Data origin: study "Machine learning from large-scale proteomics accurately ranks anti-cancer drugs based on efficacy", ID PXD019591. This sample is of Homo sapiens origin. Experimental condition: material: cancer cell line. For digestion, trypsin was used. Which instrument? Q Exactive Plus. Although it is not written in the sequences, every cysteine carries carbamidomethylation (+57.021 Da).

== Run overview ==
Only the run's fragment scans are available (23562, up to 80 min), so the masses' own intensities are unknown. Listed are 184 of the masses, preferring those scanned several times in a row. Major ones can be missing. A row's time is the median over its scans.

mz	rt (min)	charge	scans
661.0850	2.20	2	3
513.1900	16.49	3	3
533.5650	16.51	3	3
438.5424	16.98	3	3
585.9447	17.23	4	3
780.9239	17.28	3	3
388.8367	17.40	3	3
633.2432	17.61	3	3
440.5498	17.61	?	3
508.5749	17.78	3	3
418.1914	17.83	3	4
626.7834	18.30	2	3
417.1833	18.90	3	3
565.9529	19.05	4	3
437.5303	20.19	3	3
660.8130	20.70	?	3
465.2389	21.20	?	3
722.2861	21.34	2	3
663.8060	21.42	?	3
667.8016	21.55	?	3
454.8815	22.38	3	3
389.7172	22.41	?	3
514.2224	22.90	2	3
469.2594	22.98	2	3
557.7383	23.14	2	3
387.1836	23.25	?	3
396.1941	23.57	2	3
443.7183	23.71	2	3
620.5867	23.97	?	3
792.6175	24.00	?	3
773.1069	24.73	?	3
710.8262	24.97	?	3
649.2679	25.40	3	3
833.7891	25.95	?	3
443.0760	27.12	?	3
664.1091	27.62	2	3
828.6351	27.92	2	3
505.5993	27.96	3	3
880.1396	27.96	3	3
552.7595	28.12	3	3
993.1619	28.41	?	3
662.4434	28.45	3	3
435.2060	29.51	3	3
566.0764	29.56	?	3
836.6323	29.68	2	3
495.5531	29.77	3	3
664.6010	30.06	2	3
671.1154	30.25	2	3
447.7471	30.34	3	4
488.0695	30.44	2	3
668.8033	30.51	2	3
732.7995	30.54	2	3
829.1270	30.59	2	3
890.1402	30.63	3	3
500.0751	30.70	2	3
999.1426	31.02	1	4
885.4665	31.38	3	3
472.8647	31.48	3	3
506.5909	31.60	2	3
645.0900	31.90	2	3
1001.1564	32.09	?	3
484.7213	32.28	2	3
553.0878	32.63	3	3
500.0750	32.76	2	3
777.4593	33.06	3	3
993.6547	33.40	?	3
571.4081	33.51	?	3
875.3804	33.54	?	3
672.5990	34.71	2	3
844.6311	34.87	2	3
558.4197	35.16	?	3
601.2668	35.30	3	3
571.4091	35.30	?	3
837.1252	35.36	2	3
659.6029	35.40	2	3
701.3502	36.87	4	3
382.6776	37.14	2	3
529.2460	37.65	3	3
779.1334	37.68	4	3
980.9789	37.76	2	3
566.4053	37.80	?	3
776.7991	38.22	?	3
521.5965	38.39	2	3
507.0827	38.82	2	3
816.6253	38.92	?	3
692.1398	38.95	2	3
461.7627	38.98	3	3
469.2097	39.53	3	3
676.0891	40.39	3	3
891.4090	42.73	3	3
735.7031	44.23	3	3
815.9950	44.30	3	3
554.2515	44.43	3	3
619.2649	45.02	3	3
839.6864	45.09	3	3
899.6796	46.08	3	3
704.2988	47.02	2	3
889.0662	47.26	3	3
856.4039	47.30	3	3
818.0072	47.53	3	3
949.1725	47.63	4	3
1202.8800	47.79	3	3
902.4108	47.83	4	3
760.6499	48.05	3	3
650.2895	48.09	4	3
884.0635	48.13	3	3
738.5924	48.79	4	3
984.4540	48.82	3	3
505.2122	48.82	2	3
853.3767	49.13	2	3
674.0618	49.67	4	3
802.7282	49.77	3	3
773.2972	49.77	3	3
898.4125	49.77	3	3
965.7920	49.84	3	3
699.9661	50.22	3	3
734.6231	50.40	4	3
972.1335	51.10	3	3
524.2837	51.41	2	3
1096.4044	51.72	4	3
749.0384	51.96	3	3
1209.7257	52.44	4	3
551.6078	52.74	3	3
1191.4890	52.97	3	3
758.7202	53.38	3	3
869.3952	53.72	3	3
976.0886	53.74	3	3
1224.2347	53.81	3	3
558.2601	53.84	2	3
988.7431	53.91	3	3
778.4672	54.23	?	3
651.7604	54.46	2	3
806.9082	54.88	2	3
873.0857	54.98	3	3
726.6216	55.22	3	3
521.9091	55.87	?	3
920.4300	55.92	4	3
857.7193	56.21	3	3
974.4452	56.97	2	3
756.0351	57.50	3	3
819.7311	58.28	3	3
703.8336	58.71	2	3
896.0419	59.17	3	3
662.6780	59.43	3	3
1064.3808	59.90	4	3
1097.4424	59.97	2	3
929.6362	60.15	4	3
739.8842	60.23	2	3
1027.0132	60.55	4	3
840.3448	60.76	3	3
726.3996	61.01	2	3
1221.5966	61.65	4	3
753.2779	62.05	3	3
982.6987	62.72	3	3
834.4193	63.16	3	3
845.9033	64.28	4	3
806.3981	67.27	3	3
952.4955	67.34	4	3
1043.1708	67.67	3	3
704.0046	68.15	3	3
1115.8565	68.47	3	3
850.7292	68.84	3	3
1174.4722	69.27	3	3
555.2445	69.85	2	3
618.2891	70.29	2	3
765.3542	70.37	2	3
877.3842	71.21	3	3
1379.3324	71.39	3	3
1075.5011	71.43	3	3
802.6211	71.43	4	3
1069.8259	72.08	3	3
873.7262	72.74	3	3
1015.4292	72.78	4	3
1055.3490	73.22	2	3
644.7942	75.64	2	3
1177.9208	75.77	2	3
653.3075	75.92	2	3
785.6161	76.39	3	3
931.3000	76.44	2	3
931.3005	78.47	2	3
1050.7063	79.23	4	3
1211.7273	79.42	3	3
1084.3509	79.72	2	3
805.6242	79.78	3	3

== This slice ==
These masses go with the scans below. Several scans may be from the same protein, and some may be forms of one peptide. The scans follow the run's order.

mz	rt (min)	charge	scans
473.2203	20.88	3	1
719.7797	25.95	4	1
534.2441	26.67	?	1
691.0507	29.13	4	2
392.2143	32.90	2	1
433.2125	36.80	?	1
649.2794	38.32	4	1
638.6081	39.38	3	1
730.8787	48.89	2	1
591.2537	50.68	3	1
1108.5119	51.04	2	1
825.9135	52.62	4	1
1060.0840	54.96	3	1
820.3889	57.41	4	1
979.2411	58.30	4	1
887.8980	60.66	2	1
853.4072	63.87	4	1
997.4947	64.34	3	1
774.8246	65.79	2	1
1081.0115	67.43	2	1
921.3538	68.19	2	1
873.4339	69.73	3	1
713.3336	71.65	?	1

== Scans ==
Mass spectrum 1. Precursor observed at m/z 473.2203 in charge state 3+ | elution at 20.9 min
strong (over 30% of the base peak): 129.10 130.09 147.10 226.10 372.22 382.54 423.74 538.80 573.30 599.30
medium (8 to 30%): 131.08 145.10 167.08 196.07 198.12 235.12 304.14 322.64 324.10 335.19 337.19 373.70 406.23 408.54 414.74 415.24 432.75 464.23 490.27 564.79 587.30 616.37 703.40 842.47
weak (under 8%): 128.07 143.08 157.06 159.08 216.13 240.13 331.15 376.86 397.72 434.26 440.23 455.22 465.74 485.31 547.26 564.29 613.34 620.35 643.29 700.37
Best candidate: SSS[+79.9663]PHDKNLPQK
Certainty: 0.80
Could also be: S[+79.9663]SSPHDKNLPQK (0.10); SS[+79.9663]SPHDKNLPQK (0.05)
Localization is not certain.
Peak annotations (first sequence): 129.10 -> y1-H2O, 130.09 -> y1-NH3, 157.06 -> b2-H2O, 372.22 -> y3, 485.31 -> y4, 490.27 -> y8(2+), 538.80 -> y9(2+), 573.30 -> y10-H3PO4(2+), 842.47 -> y7

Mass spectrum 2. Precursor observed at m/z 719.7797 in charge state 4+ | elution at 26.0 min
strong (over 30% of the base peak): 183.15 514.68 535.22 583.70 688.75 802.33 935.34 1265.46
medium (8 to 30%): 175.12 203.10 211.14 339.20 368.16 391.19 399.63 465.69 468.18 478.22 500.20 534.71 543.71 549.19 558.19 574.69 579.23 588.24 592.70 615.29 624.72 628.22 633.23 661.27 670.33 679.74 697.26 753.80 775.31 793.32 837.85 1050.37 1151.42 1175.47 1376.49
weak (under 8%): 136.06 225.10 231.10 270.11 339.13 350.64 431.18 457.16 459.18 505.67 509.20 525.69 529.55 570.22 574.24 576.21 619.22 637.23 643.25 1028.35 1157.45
Best candidate: TEHSHS[+79.9663]PGDSSAPIQNTDCCHSSER
Certainty: 0.75
Could also be: TEHS[+79.9663]HSPGDSSAPIQNTDCCHSSER (0.25)
Localization is not certain.
Peak annotations (first sequence): 175.12 -> y1, 183.15 -> int PI-CO, 203.10 -> a2, 211.14 -> int PI, 225.10 -> int HS, 231.10 -> b2, 270.11 -> int PGD, 339.20 -> int PIQ, 368.16 -> b3, 391.19 -> y3, 457.16 -> b8(2+), 465.69 -> b9-H3PO4(2+), 468.18 -> y7(2+), 478.22 -> y4, 505.67 -> b9-H2O(2+), 509.20 -> b10-H3PO4(2+), 514.68 -> b9(2+), 525.69 -> y8(2+), 535.22 -> y13(3+), 549.19 -> b10-H2O(2+), 558.19 -> b10(2+), 574.24 -> b5-H2O, 576.21 -> y9(2+), 588.24 -> b12-H3PO4(2+), 592.70 -> b11-H2O(2+), 615.29 -> y5, 624.72 -> y10-NH3(2+), 628.22 -> b12-H2O(2+), 633.23 -> y10(2+), 637.23 -> b12(2+), 661.27 -> b6-H3PO4, 688.75 -> y11-NH3(2+), 697.26 -> y11(2+), 753.80 -> y12(2+), 775.31 -> y6, 793.32 -> y13-H2O(2+), 802.33 -> y13(2+), 837.85 -> y14(2+), 935.34 -> y7, 1028.35 -> b9, 1050.37 -> y8, 1151.42 -> y9, 1175.47 -> b12-H3PO4, 1265.46 -> y10, 1376.49 -> y11-NH3

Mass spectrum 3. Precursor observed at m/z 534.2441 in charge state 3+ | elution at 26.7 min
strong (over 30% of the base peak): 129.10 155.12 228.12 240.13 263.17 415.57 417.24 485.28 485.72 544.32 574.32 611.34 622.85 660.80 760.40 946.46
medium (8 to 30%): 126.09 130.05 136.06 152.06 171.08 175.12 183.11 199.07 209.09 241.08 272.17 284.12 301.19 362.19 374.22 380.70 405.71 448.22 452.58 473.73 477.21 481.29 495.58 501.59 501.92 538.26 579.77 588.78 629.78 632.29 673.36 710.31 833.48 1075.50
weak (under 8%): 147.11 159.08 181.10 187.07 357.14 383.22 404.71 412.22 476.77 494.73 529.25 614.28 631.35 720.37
Best candidate: M[+15.9949]IT[+79.9663]RGWEGWGRR
Certainty: 0.90
Peak annotations: 175.12 -> y1, 380.70 -> y6(2+), 473.73 -> y7(2+), 501.59 -> prec-H3PO4(3+), 574.32 -> y4, 631.35 -> y5, 760.40 -> y6, 946.46 -> y7

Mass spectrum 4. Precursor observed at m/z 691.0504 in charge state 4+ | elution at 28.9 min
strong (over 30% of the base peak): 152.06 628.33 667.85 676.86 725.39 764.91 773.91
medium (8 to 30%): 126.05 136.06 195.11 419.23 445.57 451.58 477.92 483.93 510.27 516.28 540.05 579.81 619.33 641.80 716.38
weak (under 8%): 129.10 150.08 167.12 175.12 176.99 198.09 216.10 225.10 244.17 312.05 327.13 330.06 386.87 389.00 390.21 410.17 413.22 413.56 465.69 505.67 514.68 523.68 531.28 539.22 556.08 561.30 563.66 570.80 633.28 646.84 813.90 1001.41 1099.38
Best candidate: SHSGTS[+79.9663]PDNT[+79.9663]APPPPPPRPQPSHSR
Certainty: 0.30
Could also be: SHS[+79.9663]GTSPDNT[+79.9663]APPPPPPRPQPSHSR (0.20); SHS[+79.9663]GTS[+79.9663]PDNTAPPPPPPRPQPSHSR (0.15); S[+79.9663]HSGTSPDNT[+79.9663]APPPPPPRPQPSHSR (0.05)
Localization is not certain.
Peak annotations (first sequence): 167.12 -> int PP-CO, 175.12 -> y1, 195.11 -> int PP, 225.10 -> b2, 327.13 -> int PDN, 386.87 -> y10(3+), 419.23 -> y11(3+), 451.58 -> y12(3+), 483.93 -> y13(3+), 516.28 -> y14(3+), 523.68 -> b10-H3PO4(2+), 531.28 -> y9(2+), 539.22 -> b6-H3PO4, 563.66 -> b10-H2O(2+), 570.80 -> y10-H2O(2+), 579.81 -> y10(2+), 619.33 -> y11-H2O(2+), 628.33 -> y11(2+), 667.85 -> y12-H2O(2+), 676.86 -> y12(2+), 716.38 -> y13-H2O(2+), 725.39 -> y13(2+), 764.91 -> y14-H2O(2+), 773.91 -> y14(2+)

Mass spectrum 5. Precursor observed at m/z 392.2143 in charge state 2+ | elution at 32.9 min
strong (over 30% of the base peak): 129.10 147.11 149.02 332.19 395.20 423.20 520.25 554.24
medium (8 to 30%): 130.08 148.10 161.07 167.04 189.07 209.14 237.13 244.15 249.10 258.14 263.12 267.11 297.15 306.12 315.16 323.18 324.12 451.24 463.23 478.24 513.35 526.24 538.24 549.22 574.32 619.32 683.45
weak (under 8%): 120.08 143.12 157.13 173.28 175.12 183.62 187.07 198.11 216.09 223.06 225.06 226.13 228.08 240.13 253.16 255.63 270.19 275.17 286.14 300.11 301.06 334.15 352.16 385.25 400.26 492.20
Best candidate: unassigned

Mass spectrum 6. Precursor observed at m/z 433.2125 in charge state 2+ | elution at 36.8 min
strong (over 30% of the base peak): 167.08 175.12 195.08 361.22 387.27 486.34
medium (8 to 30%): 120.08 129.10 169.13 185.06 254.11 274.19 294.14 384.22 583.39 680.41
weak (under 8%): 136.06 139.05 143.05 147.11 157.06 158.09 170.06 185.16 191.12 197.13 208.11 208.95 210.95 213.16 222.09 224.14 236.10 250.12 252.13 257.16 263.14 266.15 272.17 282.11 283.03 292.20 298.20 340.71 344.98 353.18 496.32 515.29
Best candidate: DS[+79.9663]PVIVR
Certainty: 0.99
Peak annotations: 158.09 -> y1-NH3, 169.13 -> int PV-CO, 175.12 -> y1, 185.06 -> b2-H3PO4, 185.16 -> int VI-CO, 197.13 -> int PV, 213.16 -> int VI, 257.16 -> y2-NH3, 274.19 -> y2, 282.11 -> b3-H3PO4, 283.03 -> b2, 292.20 -> y5(2+), 384.22 -> prec-H3PO4(2+), 387.27 -> y3, 486.34 -> y4, 583.39 -> y5

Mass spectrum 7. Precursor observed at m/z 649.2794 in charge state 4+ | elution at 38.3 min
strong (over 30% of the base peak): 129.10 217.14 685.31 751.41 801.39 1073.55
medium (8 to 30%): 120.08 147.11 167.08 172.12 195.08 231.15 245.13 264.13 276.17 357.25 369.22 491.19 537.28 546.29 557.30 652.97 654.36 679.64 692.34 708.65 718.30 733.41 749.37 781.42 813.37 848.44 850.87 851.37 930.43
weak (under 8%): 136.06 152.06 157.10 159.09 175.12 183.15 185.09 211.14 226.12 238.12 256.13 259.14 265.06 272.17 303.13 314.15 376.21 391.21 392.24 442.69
Best candidate: KFPSPPHS[+79.9663]S[+79.9663]N[+0.9840]GHSPQDTSTSPIK
Certainty: 0.80
Peak annotations: 120.08 -> imm F, 129.10 -> y1-H2O, 147.11 -> y1, 259.14 -> b2-NH3, 276.17 -> b2, 357.25 -> y3, 537.28 -> y10(2+), 557.30 -> b5, 654.36 -> b6, 733.41 -> y7, 848.44 -> y8, 1073.55 -> y10

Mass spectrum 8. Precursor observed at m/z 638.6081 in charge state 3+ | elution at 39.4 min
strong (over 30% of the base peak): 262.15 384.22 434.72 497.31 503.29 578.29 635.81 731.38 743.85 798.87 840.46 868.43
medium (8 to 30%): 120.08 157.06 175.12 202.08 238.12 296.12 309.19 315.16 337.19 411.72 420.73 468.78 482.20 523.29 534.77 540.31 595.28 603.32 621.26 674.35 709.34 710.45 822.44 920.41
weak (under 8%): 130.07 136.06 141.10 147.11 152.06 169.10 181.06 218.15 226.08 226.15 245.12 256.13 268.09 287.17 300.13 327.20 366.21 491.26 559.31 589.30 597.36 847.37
Best candidate: NSQS[+79.9663]FDSSLHGAGNGISR
Certainty: 0.95
Peak annotations: 120.08 -> imm F, 175.12 -> y1, 202.08 -> b2, 245.12 -> y2-NH3, 262.15 -> y2, 300.13 -> int GAGN, 434.72 -> y9(2+), 491.26 -> y10(2+), 534.77 -> y11(2+), 578.29 -> y12(2+), 603.32 -> y6, 635.81 -> y13(2+), 674.35 -> y7, 709.34 -> y14(2+), 731.38 -> y8, 743.85 -> y15-H3PO4(2+), 868.43 -> y9

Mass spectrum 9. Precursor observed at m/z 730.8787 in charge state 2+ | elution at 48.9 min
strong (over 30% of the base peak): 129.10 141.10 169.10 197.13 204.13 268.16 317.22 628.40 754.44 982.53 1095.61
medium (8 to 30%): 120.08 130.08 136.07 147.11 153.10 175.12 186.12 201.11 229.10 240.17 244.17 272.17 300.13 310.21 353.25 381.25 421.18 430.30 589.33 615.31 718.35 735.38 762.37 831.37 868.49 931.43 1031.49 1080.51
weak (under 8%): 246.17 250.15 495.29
Best candidate: APVINNGS[+79.9663]PTILGK
Certainty: 0.99
Peak annotations: 129.10 -> y1-H2O, 130.08 -> y1-NH3, 141.10 -> a2, 147.11 -> y1, 169.10 -> b2, 186.12 -> y2-H2O, 197.13 -> int PV, 204.13 -> y2, 240.17 -> a3, 250.15 -> b3-H2O, 268.16 -> b3, 310.21 -> int PVI, 317.22 -> y3, 353.25 -> a4, 381.25 -> b4, 430.30 -> y4, 495.29 -> b5, 628.40 -> y6, 735.38 -> b8-H3PO4, 754.44 -> y8-H3PO4, 868.49 -> y9-H3PO4, 982.53 -> y10-H3PO4, 1080.51 -> y10, 1095.61 -> y11-H3PO4

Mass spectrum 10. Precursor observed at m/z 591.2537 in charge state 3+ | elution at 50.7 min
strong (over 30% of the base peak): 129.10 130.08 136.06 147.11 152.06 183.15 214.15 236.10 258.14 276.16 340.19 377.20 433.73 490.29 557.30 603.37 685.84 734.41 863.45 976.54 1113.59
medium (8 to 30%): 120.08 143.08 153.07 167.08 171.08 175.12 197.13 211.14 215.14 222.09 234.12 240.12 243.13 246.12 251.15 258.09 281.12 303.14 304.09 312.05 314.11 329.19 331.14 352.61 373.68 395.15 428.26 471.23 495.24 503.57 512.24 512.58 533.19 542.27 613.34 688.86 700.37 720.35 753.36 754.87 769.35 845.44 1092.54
Best candidate: M[+15.9949]SS[+79.9663]PCHIEMILTEK
Certainty: 0.95
Peak annotations: 129.10 -> y1-H2O, 130.08 -> y1-NH3, 147.11 -> y1, 171.08 -> b2-CH4SO, 258.14 -> y2-H2O, 276.16 -> y2, 304.09 -> b3-H3PO4, 377.20 -> y3, 395.15 -> int PCH, 490.29 -> y4, 557.30 -> y9(2+), 603.37 -> y5, 685.84 -> y11(2+), 720.35 -> y12-H3PO4(2+), 734.41 -> y6, 845.44 -> y7-H2O, 863.45 -> y7, 976.54 -> y8, 1113.59 -> y9

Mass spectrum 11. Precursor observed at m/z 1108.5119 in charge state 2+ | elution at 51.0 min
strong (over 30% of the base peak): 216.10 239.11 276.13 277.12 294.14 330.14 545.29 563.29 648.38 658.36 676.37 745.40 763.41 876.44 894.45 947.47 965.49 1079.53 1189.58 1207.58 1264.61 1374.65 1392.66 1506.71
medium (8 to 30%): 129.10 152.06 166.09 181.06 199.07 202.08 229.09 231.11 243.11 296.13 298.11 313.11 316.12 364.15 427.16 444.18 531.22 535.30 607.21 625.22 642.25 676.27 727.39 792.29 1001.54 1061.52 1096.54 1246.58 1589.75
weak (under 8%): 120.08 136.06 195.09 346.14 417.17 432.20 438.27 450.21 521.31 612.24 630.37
Best candidate: HTGPGLLSMANQGQNTNNSQF
Certainty: 0.99
Peak annotations: 120.08 -> imm F, 202.08 -> int NS, 216.10 -> int NT, 229.09 -> int NN, 239.11 -> b2, 243.11 -> int NQ, 276.13 -> y2-H2O, 277.12 -> y2-NH3, 294.14 -> y2, 296.13 -> b3, 298.11 -> int NNS-H2O, 316.12 -> int NNS, 330.14 -> int NTN, 364.15 -> y3-NH3, 417.17 -> int TNNS, 432.20 -> b5-H2O, 444.18 -> int NTNN, 450.21 -> b5, 535.30 -> a6, 545.29 -> b6-H2O, 563.29 -> b6, 648.38 -> a7, 658.36 -> b7-H2O, 676.37 -> b7, 745.40 -> b8-H2O, 763.41 -> b8, 876.44 -> b9-H2O, 894.45 -> b9, 947.47 -> b10-H2O, 965.49 -> b10, 1061.52 -> b11-H2O, 1079.53 -> b11, 1189.58 -> b12-H2O, 1207.58 -> b12, 1246.58 -> b13-H2O, 1264.61 -> b13, 1374.65 -> b14-H2O, 1392.66 -> b14, 1506.71 -> b15, 1589.75 -> b16-H2O

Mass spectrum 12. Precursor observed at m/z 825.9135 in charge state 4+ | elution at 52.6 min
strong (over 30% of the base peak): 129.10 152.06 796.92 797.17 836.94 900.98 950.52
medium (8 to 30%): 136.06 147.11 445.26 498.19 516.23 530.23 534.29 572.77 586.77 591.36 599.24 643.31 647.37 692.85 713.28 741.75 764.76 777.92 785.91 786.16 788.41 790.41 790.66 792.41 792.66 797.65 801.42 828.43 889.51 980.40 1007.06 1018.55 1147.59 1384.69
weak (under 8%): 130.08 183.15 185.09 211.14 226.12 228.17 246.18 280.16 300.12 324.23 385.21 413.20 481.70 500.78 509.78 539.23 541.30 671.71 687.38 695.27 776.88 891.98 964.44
Best candidate: TGSDHTNPTS[+79.9663]PLLVKPSDLLEENKINSSVK
Certainty: 0.85
Could also be: TGSDHTNPT[+79.9663]SPLLVKPSDLLEENKINSSVK (0.15)
Localization is not certain.
Peak annotations (first sequence): 129.10 -> y1-H2O, 147.11 -> y1, 183.15 -> int PL-CO, 185.09 -> int PS, 211.14 -> int PL, 228.17 -> y2-H2O, 246.18 -> y2, 300.12 -> int PSD, 324.23 -> int PLL, 413.20 -> int PSDL, 445.26 -> y8(2+), 498.19 -> b5, 500.78 -> y9-H2O(2+), 509.78 -> y9(2+), 534.29 -> y5, 539.23 -> b11-H3PO4(2+), 599.24 -> b6, 647.37 -> y6, 671.71 -> y18(3+), 687.38 -> y12(2+), 695.27 -> b7-H2O, 713.28 -> b7, 741.75 -> y20(3+), 788.41 -> y14(2+), 801.42 -> prec-H3PO4(4+), 828.43 -> y15-NH3(2+), 836.94 -> y15(2+), 889.51 -> y8, 891.98 -> y16-H2O(2+), 900.98 -> y16(2+), 950.52 -> y17(2+), 964.44 -> b18(2+), 980.40 -> b10-H3PO4, 1007.06 -> y18(2+), 1018.55 -> y9, 1147.59 -> y10

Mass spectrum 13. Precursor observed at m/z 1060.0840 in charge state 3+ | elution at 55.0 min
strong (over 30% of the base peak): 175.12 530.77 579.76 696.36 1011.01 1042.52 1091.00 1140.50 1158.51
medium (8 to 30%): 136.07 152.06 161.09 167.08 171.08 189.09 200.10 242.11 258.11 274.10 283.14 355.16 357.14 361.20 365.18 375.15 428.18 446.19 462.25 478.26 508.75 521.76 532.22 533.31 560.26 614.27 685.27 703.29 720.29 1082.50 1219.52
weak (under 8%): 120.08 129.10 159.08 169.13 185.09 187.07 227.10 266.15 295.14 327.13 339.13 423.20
Best candidate: TSADAQEPAS[+79.9663]PVVS[+79.9663]PQQS[+79.9663]PPTS[+79.9663]PHTWR
Certainty: 0.80
Could also be: TSADAQEPAS[+79.9663]PVVS[+79.9663]PQQS[+79.9663]PPT[+79.9663]SPHTWR (0.05)
Localization is not certain.
Peak annotations (first sequence): 159.08 -> int SA, 161.09 -> a2, 171.08 -> b2-H2O, 175.12 -> y1, 187.07 -> int AD, 189.09 -> b2, 200.10 -> int AQ, 227.10 -> int EP, 242.11 -> b3-H2O, 258.11 -> int QE, 274.10 -> int SAD, 355.16 -> int QEP, 357.14 -> b4-H2O, 361.20 -> y2, 375.15 -> b4, 428.18 -> b5-H2O, 446.19 -> b5, 462.25 -> y3, 530.77 -> y9-H3PO4(2+), 532.22 -> int PAS[+79.9663]PV, 579.76 -> y9(2+), 614.27 -> y10-H3PO4(2+), 696.36 -> y5, 703.29 -> b7, 1140.50 -> y9-H2O, 1158.51 -> y9

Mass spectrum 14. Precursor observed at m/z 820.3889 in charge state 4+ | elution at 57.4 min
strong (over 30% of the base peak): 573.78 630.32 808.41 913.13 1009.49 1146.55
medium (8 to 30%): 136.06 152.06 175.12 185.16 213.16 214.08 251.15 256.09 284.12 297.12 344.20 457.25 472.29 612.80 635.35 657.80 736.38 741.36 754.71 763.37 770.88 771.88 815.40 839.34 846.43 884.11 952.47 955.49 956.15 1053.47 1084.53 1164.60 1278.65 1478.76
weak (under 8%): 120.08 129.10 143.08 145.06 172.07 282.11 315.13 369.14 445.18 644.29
Best candidate: SGS[+79.9663]TESLNPRPQTTISPADLHGMWYPTVR
Certainty: 0.40
Could also be: SGSTES[+79.9663]LNPRPQTTISPADLHGMWYPTVR (0.20); SGSTESLNPRPQT[+79.9663]TISPADLHGMWYPTVR (0.10); SGST[+79.9663]ESLNPRPQTTISPADLHGMWYPTVR (0.10)
Localization is not certain.
Peak annotations (first sequence): 145.06 -> b2, 175.12 -> y1, 214.08 -> b3-H3PO4, 251.15 -> int LH, 284.12 -> int PAD, 315.13 -> b4-H3PO4, 472.29 -> y4, 573.78 -> y9(2+), 630.32 -> y10(2+), 635.35 -> y5, 644.29 -> b7-H3PO4, 771.88 -> y13(2+), 808.41 -> y21(3+), 815.40 -> y14(2+), 846.43 -> y22(3+), 884.11 -> y23(3+), 913.13 -> y24(3+), 952.47 -> y7, 956.15 -> y25(3+), 1009.49 -> y8, 1146.55 -> y9

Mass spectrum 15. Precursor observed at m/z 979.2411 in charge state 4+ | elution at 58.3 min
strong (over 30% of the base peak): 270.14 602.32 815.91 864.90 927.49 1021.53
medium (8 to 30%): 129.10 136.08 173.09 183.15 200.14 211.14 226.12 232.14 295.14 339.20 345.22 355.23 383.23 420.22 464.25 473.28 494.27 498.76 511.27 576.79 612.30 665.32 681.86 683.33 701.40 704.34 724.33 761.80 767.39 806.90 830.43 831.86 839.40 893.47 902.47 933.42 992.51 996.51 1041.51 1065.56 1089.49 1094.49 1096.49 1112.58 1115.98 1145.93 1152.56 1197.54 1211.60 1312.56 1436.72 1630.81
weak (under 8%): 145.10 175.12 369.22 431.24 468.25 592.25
Best candidate: TAPLPPASQTTPLQMALNGKPAPPPQSQS[+79.9663]PEVEQLGR
Certainty: 0.99
Peak annotations: 145.10 -> a2, 173.09 -> b2, 175.12 -> y1, 183.15 -> int PL-CO, 211.14 -> int PL, 226.12 -> int PQ, 232.14 -> y2, 270.14 -> b3, 339.20 -> int PLQ, 345.22 -> y3, 355.23 -> a4, 383.23 -> b4, 420.22 -> int PPPQ, 464.25 -> y8(2+), 473.28 -> y4, 498.76 -> y9-H3PO4(2+), 602.32 -> y5, 767.39 -> y14-H3PO4(2+), 815.91 -> y15-H3PO4(2+), 830.43 -> y7, 864.90 -> y15(2+), 927.49 -> y8, 992.51 -> y19-H3PO4(2+), 996.51 -> y9-H3PO4, 1041.51 -> y19(2+), 1065.56 -> b11, 1094.49 -> y9, 1211.60 -> y11-H3PO4, 1436.72 -> y13-H3PO4, 1630.81 -> y15-H3PO4

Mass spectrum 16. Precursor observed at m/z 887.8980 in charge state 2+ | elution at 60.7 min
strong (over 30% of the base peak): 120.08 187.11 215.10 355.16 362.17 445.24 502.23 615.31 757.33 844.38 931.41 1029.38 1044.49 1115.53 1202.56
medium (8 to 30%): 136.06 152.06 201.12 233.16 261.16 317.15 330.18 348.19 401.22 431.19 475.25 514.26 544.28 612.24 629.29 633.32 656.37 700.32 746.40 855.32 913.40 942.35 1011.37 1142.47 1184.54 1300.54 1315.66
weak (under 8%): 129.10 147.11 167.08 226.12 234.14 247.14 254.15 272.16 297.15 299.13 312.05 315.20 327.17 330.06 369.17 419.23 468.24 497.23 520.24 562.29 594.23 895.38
Best candidate: DVFLSAISSGADS[+79.9663]PNSK
Certainty: 0.99
Peak annotations: 120.08 -> imm F, 129.10 -> y1-H2O, 147.11 -> y1, 187.11 -> a2, 201.12 -> int LS, 215.10 -> b2, 233.16 -> int FL-CO, 234.14 -> y2, 247.14 -> int VF, 254.15 -> int LSA-H2O, 261.16 -> int FL, 272.16 -> int LSA, 299.13 -> int PNS, 330.18 -> y3-H2O, 348.19 -> y3, 362.17 -> b3, 419.23 -> int FLSA, 445.24 -> y4, 475.25 -> b4, 514.26 -> y5-H3PO4, 544.28 -> b5-H2O, 562.29 -> b5, 594.23 -> y5-H2O, 612.24 -> y5, 615.31 -> b6-H2O, 629.29 -> y6-H3PO4, 633.32 -> b6, 700.32 -> y7-H3PO4, 746.40 -> b7, 844.38 -> y9-H3PO4, 855.32 -> y8, 931.41 -> y10-H3PO4, 942.35 -> y9, 1011.37 -> y10-H2O, 1029.38 -> y10, 1044.49 -> y11-H3PO4, 1115.53 -> y12-H3PO4, 1142.47 -> y11, 1202.56 -> y13-H3PO4, 1300.54 -> y13

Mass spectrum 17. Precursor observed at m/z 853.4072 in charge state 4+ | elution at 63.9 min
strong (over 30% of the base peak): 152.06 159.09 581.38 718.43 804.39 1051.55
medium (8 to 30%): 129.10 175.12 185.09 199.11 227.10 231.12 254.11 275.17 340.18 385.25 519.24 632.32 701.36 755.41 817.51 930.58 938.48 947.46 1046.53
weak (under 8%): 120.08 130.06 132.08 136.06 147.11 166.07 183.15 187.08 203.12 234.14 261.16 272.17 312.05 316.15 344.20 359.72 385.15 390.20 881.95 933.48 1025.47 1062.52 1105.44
Best candidate: SPS[+79.9663]MPSLNQTWPELNQSSEDTAIVHPVPIR
Certainty: 0.45
Could also be: SPSMPS[+79.9663]LNQTWPELNQSSEDTAIVHPVPIR (0.20); S[+79.9663]PSMPSLNQTWPELNQSSEDTAIVHPVPIR (0.20)
Localization is not certain.
Peak annotations (first sequence): 159.09 -> imm W, 175.12 -> y1, 185.09 -> b2, 199.11 -> int PE-CO, 227.10 -> int PE, 254.11 -> b3-H3PO4, 340.18 -> int PEL, 359.72 -> y6(2+), 385.15 -> b4-H3PO4, 385.25 -> y3, 581.38 -> y5, 701.36 -> y19(3+), 718.43 -> y6, 817.51 -> y7, 881.95 -> y16(2+), 930.58 -> y8, 1025.47 -> b10-H3PO4, 1051.55 -> y19(2+), 1105.44 -> b10-H2O

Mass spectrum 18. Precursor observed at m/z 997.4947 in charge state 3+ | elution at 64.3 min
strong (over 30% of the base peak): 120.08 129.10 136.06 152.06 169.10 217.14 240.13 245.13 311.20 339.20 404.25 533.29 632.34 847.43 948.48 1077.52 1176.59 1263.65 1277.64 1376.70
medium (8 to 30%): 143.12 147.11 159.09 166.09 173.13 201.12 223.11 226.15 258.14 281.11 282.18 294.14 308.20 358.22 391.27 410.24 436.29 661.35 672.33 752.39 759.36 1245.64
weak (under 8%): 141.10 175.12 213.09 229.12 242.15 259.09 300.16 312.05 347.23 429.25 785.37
Best candidate: not identified

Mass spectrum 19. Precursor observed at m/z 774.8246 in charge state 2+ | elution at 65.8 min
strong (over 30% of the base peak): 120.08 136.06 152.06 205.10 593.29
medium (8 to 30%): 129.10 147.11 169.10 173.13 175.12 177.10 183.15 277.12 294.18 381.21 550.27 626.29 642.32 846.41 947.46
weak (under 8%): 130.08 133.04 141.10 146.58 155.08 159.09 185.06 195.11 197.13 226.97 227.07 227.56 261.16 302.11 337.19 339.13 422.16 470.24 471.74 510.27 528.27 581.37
Best candidate: FGES[+79.9663]TTGFNFSFK
Certainty: 0.80
Could also be: FGEST[+79.9663]TGFNFSFK (0.20)
Localization is not certain.
Peak annotations (first sequence): 120.08 -> imm F, 129.10 -> y1-H2O, 130.08 -> y1-NH3, 147.11 -> y1, 177.10 -> a2, 205.10 -> b2, 294.18 -> y2, 381.21 -> y3, 510.27 -> y4-H2O, 642.32 -> y5, 846.41 -> y7, 947.46 -> y8

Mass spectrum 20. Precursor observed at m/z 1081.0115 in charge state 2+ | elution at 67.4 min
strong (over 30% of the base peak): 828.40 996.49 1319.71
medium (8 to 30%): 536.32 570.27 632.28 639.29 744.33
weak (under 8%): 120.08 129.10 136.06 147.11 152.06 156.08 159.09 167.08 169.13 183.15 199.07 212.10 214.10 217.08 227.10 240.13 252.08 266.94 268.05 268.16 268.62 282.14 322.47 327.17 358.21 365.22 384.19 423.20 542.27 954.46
Best candidate: GLS[+79.9663]SGWSSPLLPAPVCNPNK
Certainty: 0.30
Could also be: GLSS[+79.9663]GWSSPLLPAPVCNPNK (0.25); GLSSGWSS[+79.9663]PLLPAPVCNPNK (0.25); GLSSGWS[+79.9663]SPLLPAPVCNPNK (0.15)
Localization is not certain.
Peak annotations (first sequence): 129.10 -> y1-H2O, 147.11 -> y1, 159.09 -> imm W, 212.10 -> int NP, 240.13 -> b3-H3PO4, 268.16 -> int APV, 327.17 -> b4-H3PO4, 358.21 -> y3, 384.19 -> b5-H3PO4, 570.27 -> b6-H3PO4, 632.28 -> y5, 639.29 -> int PAPVCN, 744.33 -> b8-H3PO4, 828.40 -> y7, 954.46 -> b10-H3PO4, 996.49 -> y9, 1319.71 -> y12

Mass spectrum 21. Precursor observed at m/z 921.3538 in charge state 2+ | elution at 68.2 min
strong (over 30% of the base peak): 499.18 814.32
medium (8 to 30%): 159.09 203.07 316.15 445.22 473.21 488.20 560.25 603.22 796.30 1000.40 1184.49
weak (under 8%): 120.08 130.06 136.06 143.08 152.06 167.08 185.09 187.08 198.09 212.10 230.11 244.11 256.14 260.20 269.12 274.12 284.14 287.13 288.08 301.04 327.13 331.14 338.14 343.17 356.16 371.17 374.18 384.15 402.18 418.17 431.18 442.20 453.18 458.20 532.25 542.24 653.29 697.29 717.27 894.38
Best candidate: AASGWSPSWPNDGDLS[+79.9663]D
Certainty: 0.99
Peak annotations: 143.08 -> b2, 159.09 -> imm W, 167.08 -> int SP-H2O, 185.09 -> int SP, 203.07 -> y2-H3PO4, 212.10 -> b3-H2O, 230.11 -> b3, 244.11 -> int GW, 256.14 -> int WP-CO, 269.12 -> b4-H2O, 274.12 -> int WS, 284.14 -> int WP, 287.13 -> b4, 288.08 -> int DGD, 301.04 -> y2, 316.15 -> y3-H3PO4, 327.13 -> int PND, 331.14 -> int SGW, 371.17 -> int WSP, 384.15 -> int PNDG, 402.18 -> int ASGW, 418.17 -> int SGWS, 431.18 -> y4-H3PO4, 445.22 -> a5, 458.20 -> int WSPS, 473.21 -> b5, 488.20 -> y5-H3PO4, 499.18 -> int PNDGD, 532.25 -> a6, 542.24 -> b6-H2O, 560.25 -> b6, 603.22 -> y6-H3PO4, 697.29 -> int PSWPND, 717.27 -> y7-H3PO4, 814.32 -> y8-H3PO4, 1000.40 -> y9-H3PO4, 1184.49 -> y11-H3PO4

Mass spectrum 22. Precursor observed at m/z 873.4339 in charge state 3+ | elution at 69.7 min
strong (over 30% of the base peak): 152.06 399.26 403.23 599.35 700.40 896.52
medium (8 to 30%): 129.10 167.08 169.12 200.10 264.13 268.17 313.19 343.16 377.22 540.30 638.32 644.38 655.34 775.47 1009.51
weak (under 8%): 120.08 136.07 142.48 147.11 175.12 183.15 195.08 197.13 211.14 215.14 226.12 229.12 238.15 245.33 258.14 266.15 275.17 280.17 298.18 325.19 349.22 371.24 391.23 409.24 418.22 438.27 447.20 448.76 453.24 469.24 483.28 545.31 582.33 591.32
Best candidate: QAIINDLMQLTAENS[+79.9663]PVTPVGAQK
Certainty: 0.90
Peak annotations: 129.10 -> y1-H2O, 147.11 -> y1, 197.13 -> int PV, 200.10 -> b2, 215.14 -> int LT, 229.12 -> int DL, 258.14 -> y2-NH3, 275.17 -> y2, 280.17 -> int PVT-H2O, 298.18 -> int PVT, 313.19 -> b3, 325.19 -> int PVGA, 343.16 -> int IND, 391.23 -> y8-H2O(2+), 403.23 -> y4, 409.24 -> b4-NH3, 448.76 -> y9(2+), 453.24 -> int PVGAQ, 483.28 -> y10-H3PO4(2+), 540.30 -> y11-H3PO4(2+), 599.35 -> y6, 638.32 -> b6-NH3, 655.34 -> b6, 700.40 -> y7, 896.52 -> y9, 1009.51 -> b9-H2O

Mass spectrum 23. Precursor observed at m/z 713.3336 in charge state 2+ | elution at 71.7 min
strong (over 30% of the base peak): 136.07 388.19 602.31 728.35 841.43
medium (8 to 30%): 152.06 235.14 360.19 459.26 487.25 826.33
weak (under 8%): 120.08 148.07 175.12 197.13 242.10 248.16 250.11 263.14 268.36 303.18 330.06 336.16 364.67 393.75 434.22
Best candidate: [-17.0265]-QLYVLGS[+79.9663]PAMQR
Certainty: 0.99
Peak annotations: 175.12 -> y1, 197.13 -> a2, 235.14 -> int YV-CO, 263.14 -> int YV, 303.18 -> y2, 336.16 -> y6-H3PO4(2+), 360.19 -> a3, 364.67 -> y7-H3PO4(2+), 388.19 -> b3, 434.22 -> y3, 459.26 -> a4, 487.25 -> b4, 602.31 -> y5, 728.35 -> y7-H3PO4, 826.33 -> y7, 841.43 -> y8-H3PO4

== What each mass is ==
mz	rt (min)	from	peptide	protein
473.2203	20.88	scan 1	SSS[+79.9663]PHDKNLPQK (site uncertain)	MYCBP2
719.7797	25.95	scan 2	TEHSHS[+79.9663]PGDSSAPIQNTDCCHSSER (site uncertain)	RLF
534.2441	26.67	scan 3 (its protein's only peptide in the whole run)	M[+15.9949]IT[+79.9663]RGWEGWGRR	PRO2289 (rests on one peptide)
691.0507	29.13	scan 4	SHSGTS[+79.9663]PDNT[+79.9663]APPPPPPRPQPSHSR (only a guess)	REPS1, if the peptide is right
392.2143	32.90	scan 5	unknown	-
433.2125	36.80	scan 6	DS[+79.9663]PVIVR	CIC
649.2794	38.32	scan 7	KFPSPPHS[+79.9663]S[+79.9663]N[+0.9840]GHSPQDTSTSPIK (uncertain)	ZMYND8, if the peptide is right
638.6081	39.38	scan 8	NSQS[+79.9663]FDSSLHGAGNGISR	SLAIN1
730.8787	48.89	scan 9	APVINNGS[+79.9663]PTILGK	MTA1
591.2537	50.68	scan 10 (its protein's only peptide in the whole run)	M[+15.9949]SS[+79.9663]PCHIEMILTEK	RPL17 (rests on one peptide)
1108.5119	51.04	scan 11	HTGPGLLSMANQGQNTNNSQF	RANBP2
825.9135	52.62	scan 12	TGSDHTNPTS[+79.9663]PLLVKPSDLLEENKINSSVK (site uncertain)	REPS1
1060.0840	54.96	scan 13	TSADAQEPAS[+79.9663]PVVS[+79.9663]PQQS[+79.9663]PPTS[+79.9663]PHTWR (site uncertain)	REPS1
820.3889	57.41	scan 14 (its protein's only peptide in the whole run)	SGS[+79.9663]TESLNPRPQTTISPADLHGMWYPTVR (site uncertain)	COG3 (rests on one peptide)
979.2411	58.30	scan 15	TAPLPPASQTTPLQMALNGKPAPPPQSQS[+79.9663]PEVEQLGR	NUP98
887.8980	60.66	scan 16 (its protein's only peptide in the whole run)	DVFLSAISSGADS[+79.9663]PNSK	TDRD7 (rests on one peptide)
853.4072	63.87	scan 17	SPS[+79.9663]MPSLNQTWPELNQSSEDTAIVHPVPIR (site uncertain)	a variant or close relative of REPS1
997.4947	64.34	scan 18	unknown	-
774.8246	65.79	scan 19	FGES[+79.9663]TTGFNFSFK (site uncertain)	RANBP2
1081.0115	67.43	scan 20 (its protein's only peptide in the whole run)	GLS[+79.9663]SGWSSPLLPAPVCNPNK (site uncertain)	PASK (rests on one peptide)
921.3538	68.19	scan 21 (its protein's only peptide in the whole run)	AASGWSPSWPNDGDLS[+79.9663]D	FGD2 (rests on one peptide)
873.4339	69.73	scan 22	QAIINDLMQLTAENS[+79.9663]PVTPVGAQK	NCOA2
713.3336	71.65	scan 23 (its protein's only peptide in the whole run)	[-17.0265]-QLYVLGS[+79.9663]PAMQR	UBA7 (rests on one peptide)

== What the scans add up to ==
- Scans 11 and 19: 2 peptides of E3 SUMO-protein ligase RanBP2 (RANBP2, P49792). These scans cover residues 2260-2272 and 3152-3172 of its 3224 residues.
- Scans 12, 13 and 17: 3 peptides of RalBP1-associated Eps domain-containing protein 1 (REPS1, Q96D71) or of its close relatives. Scan 4 may belong here too.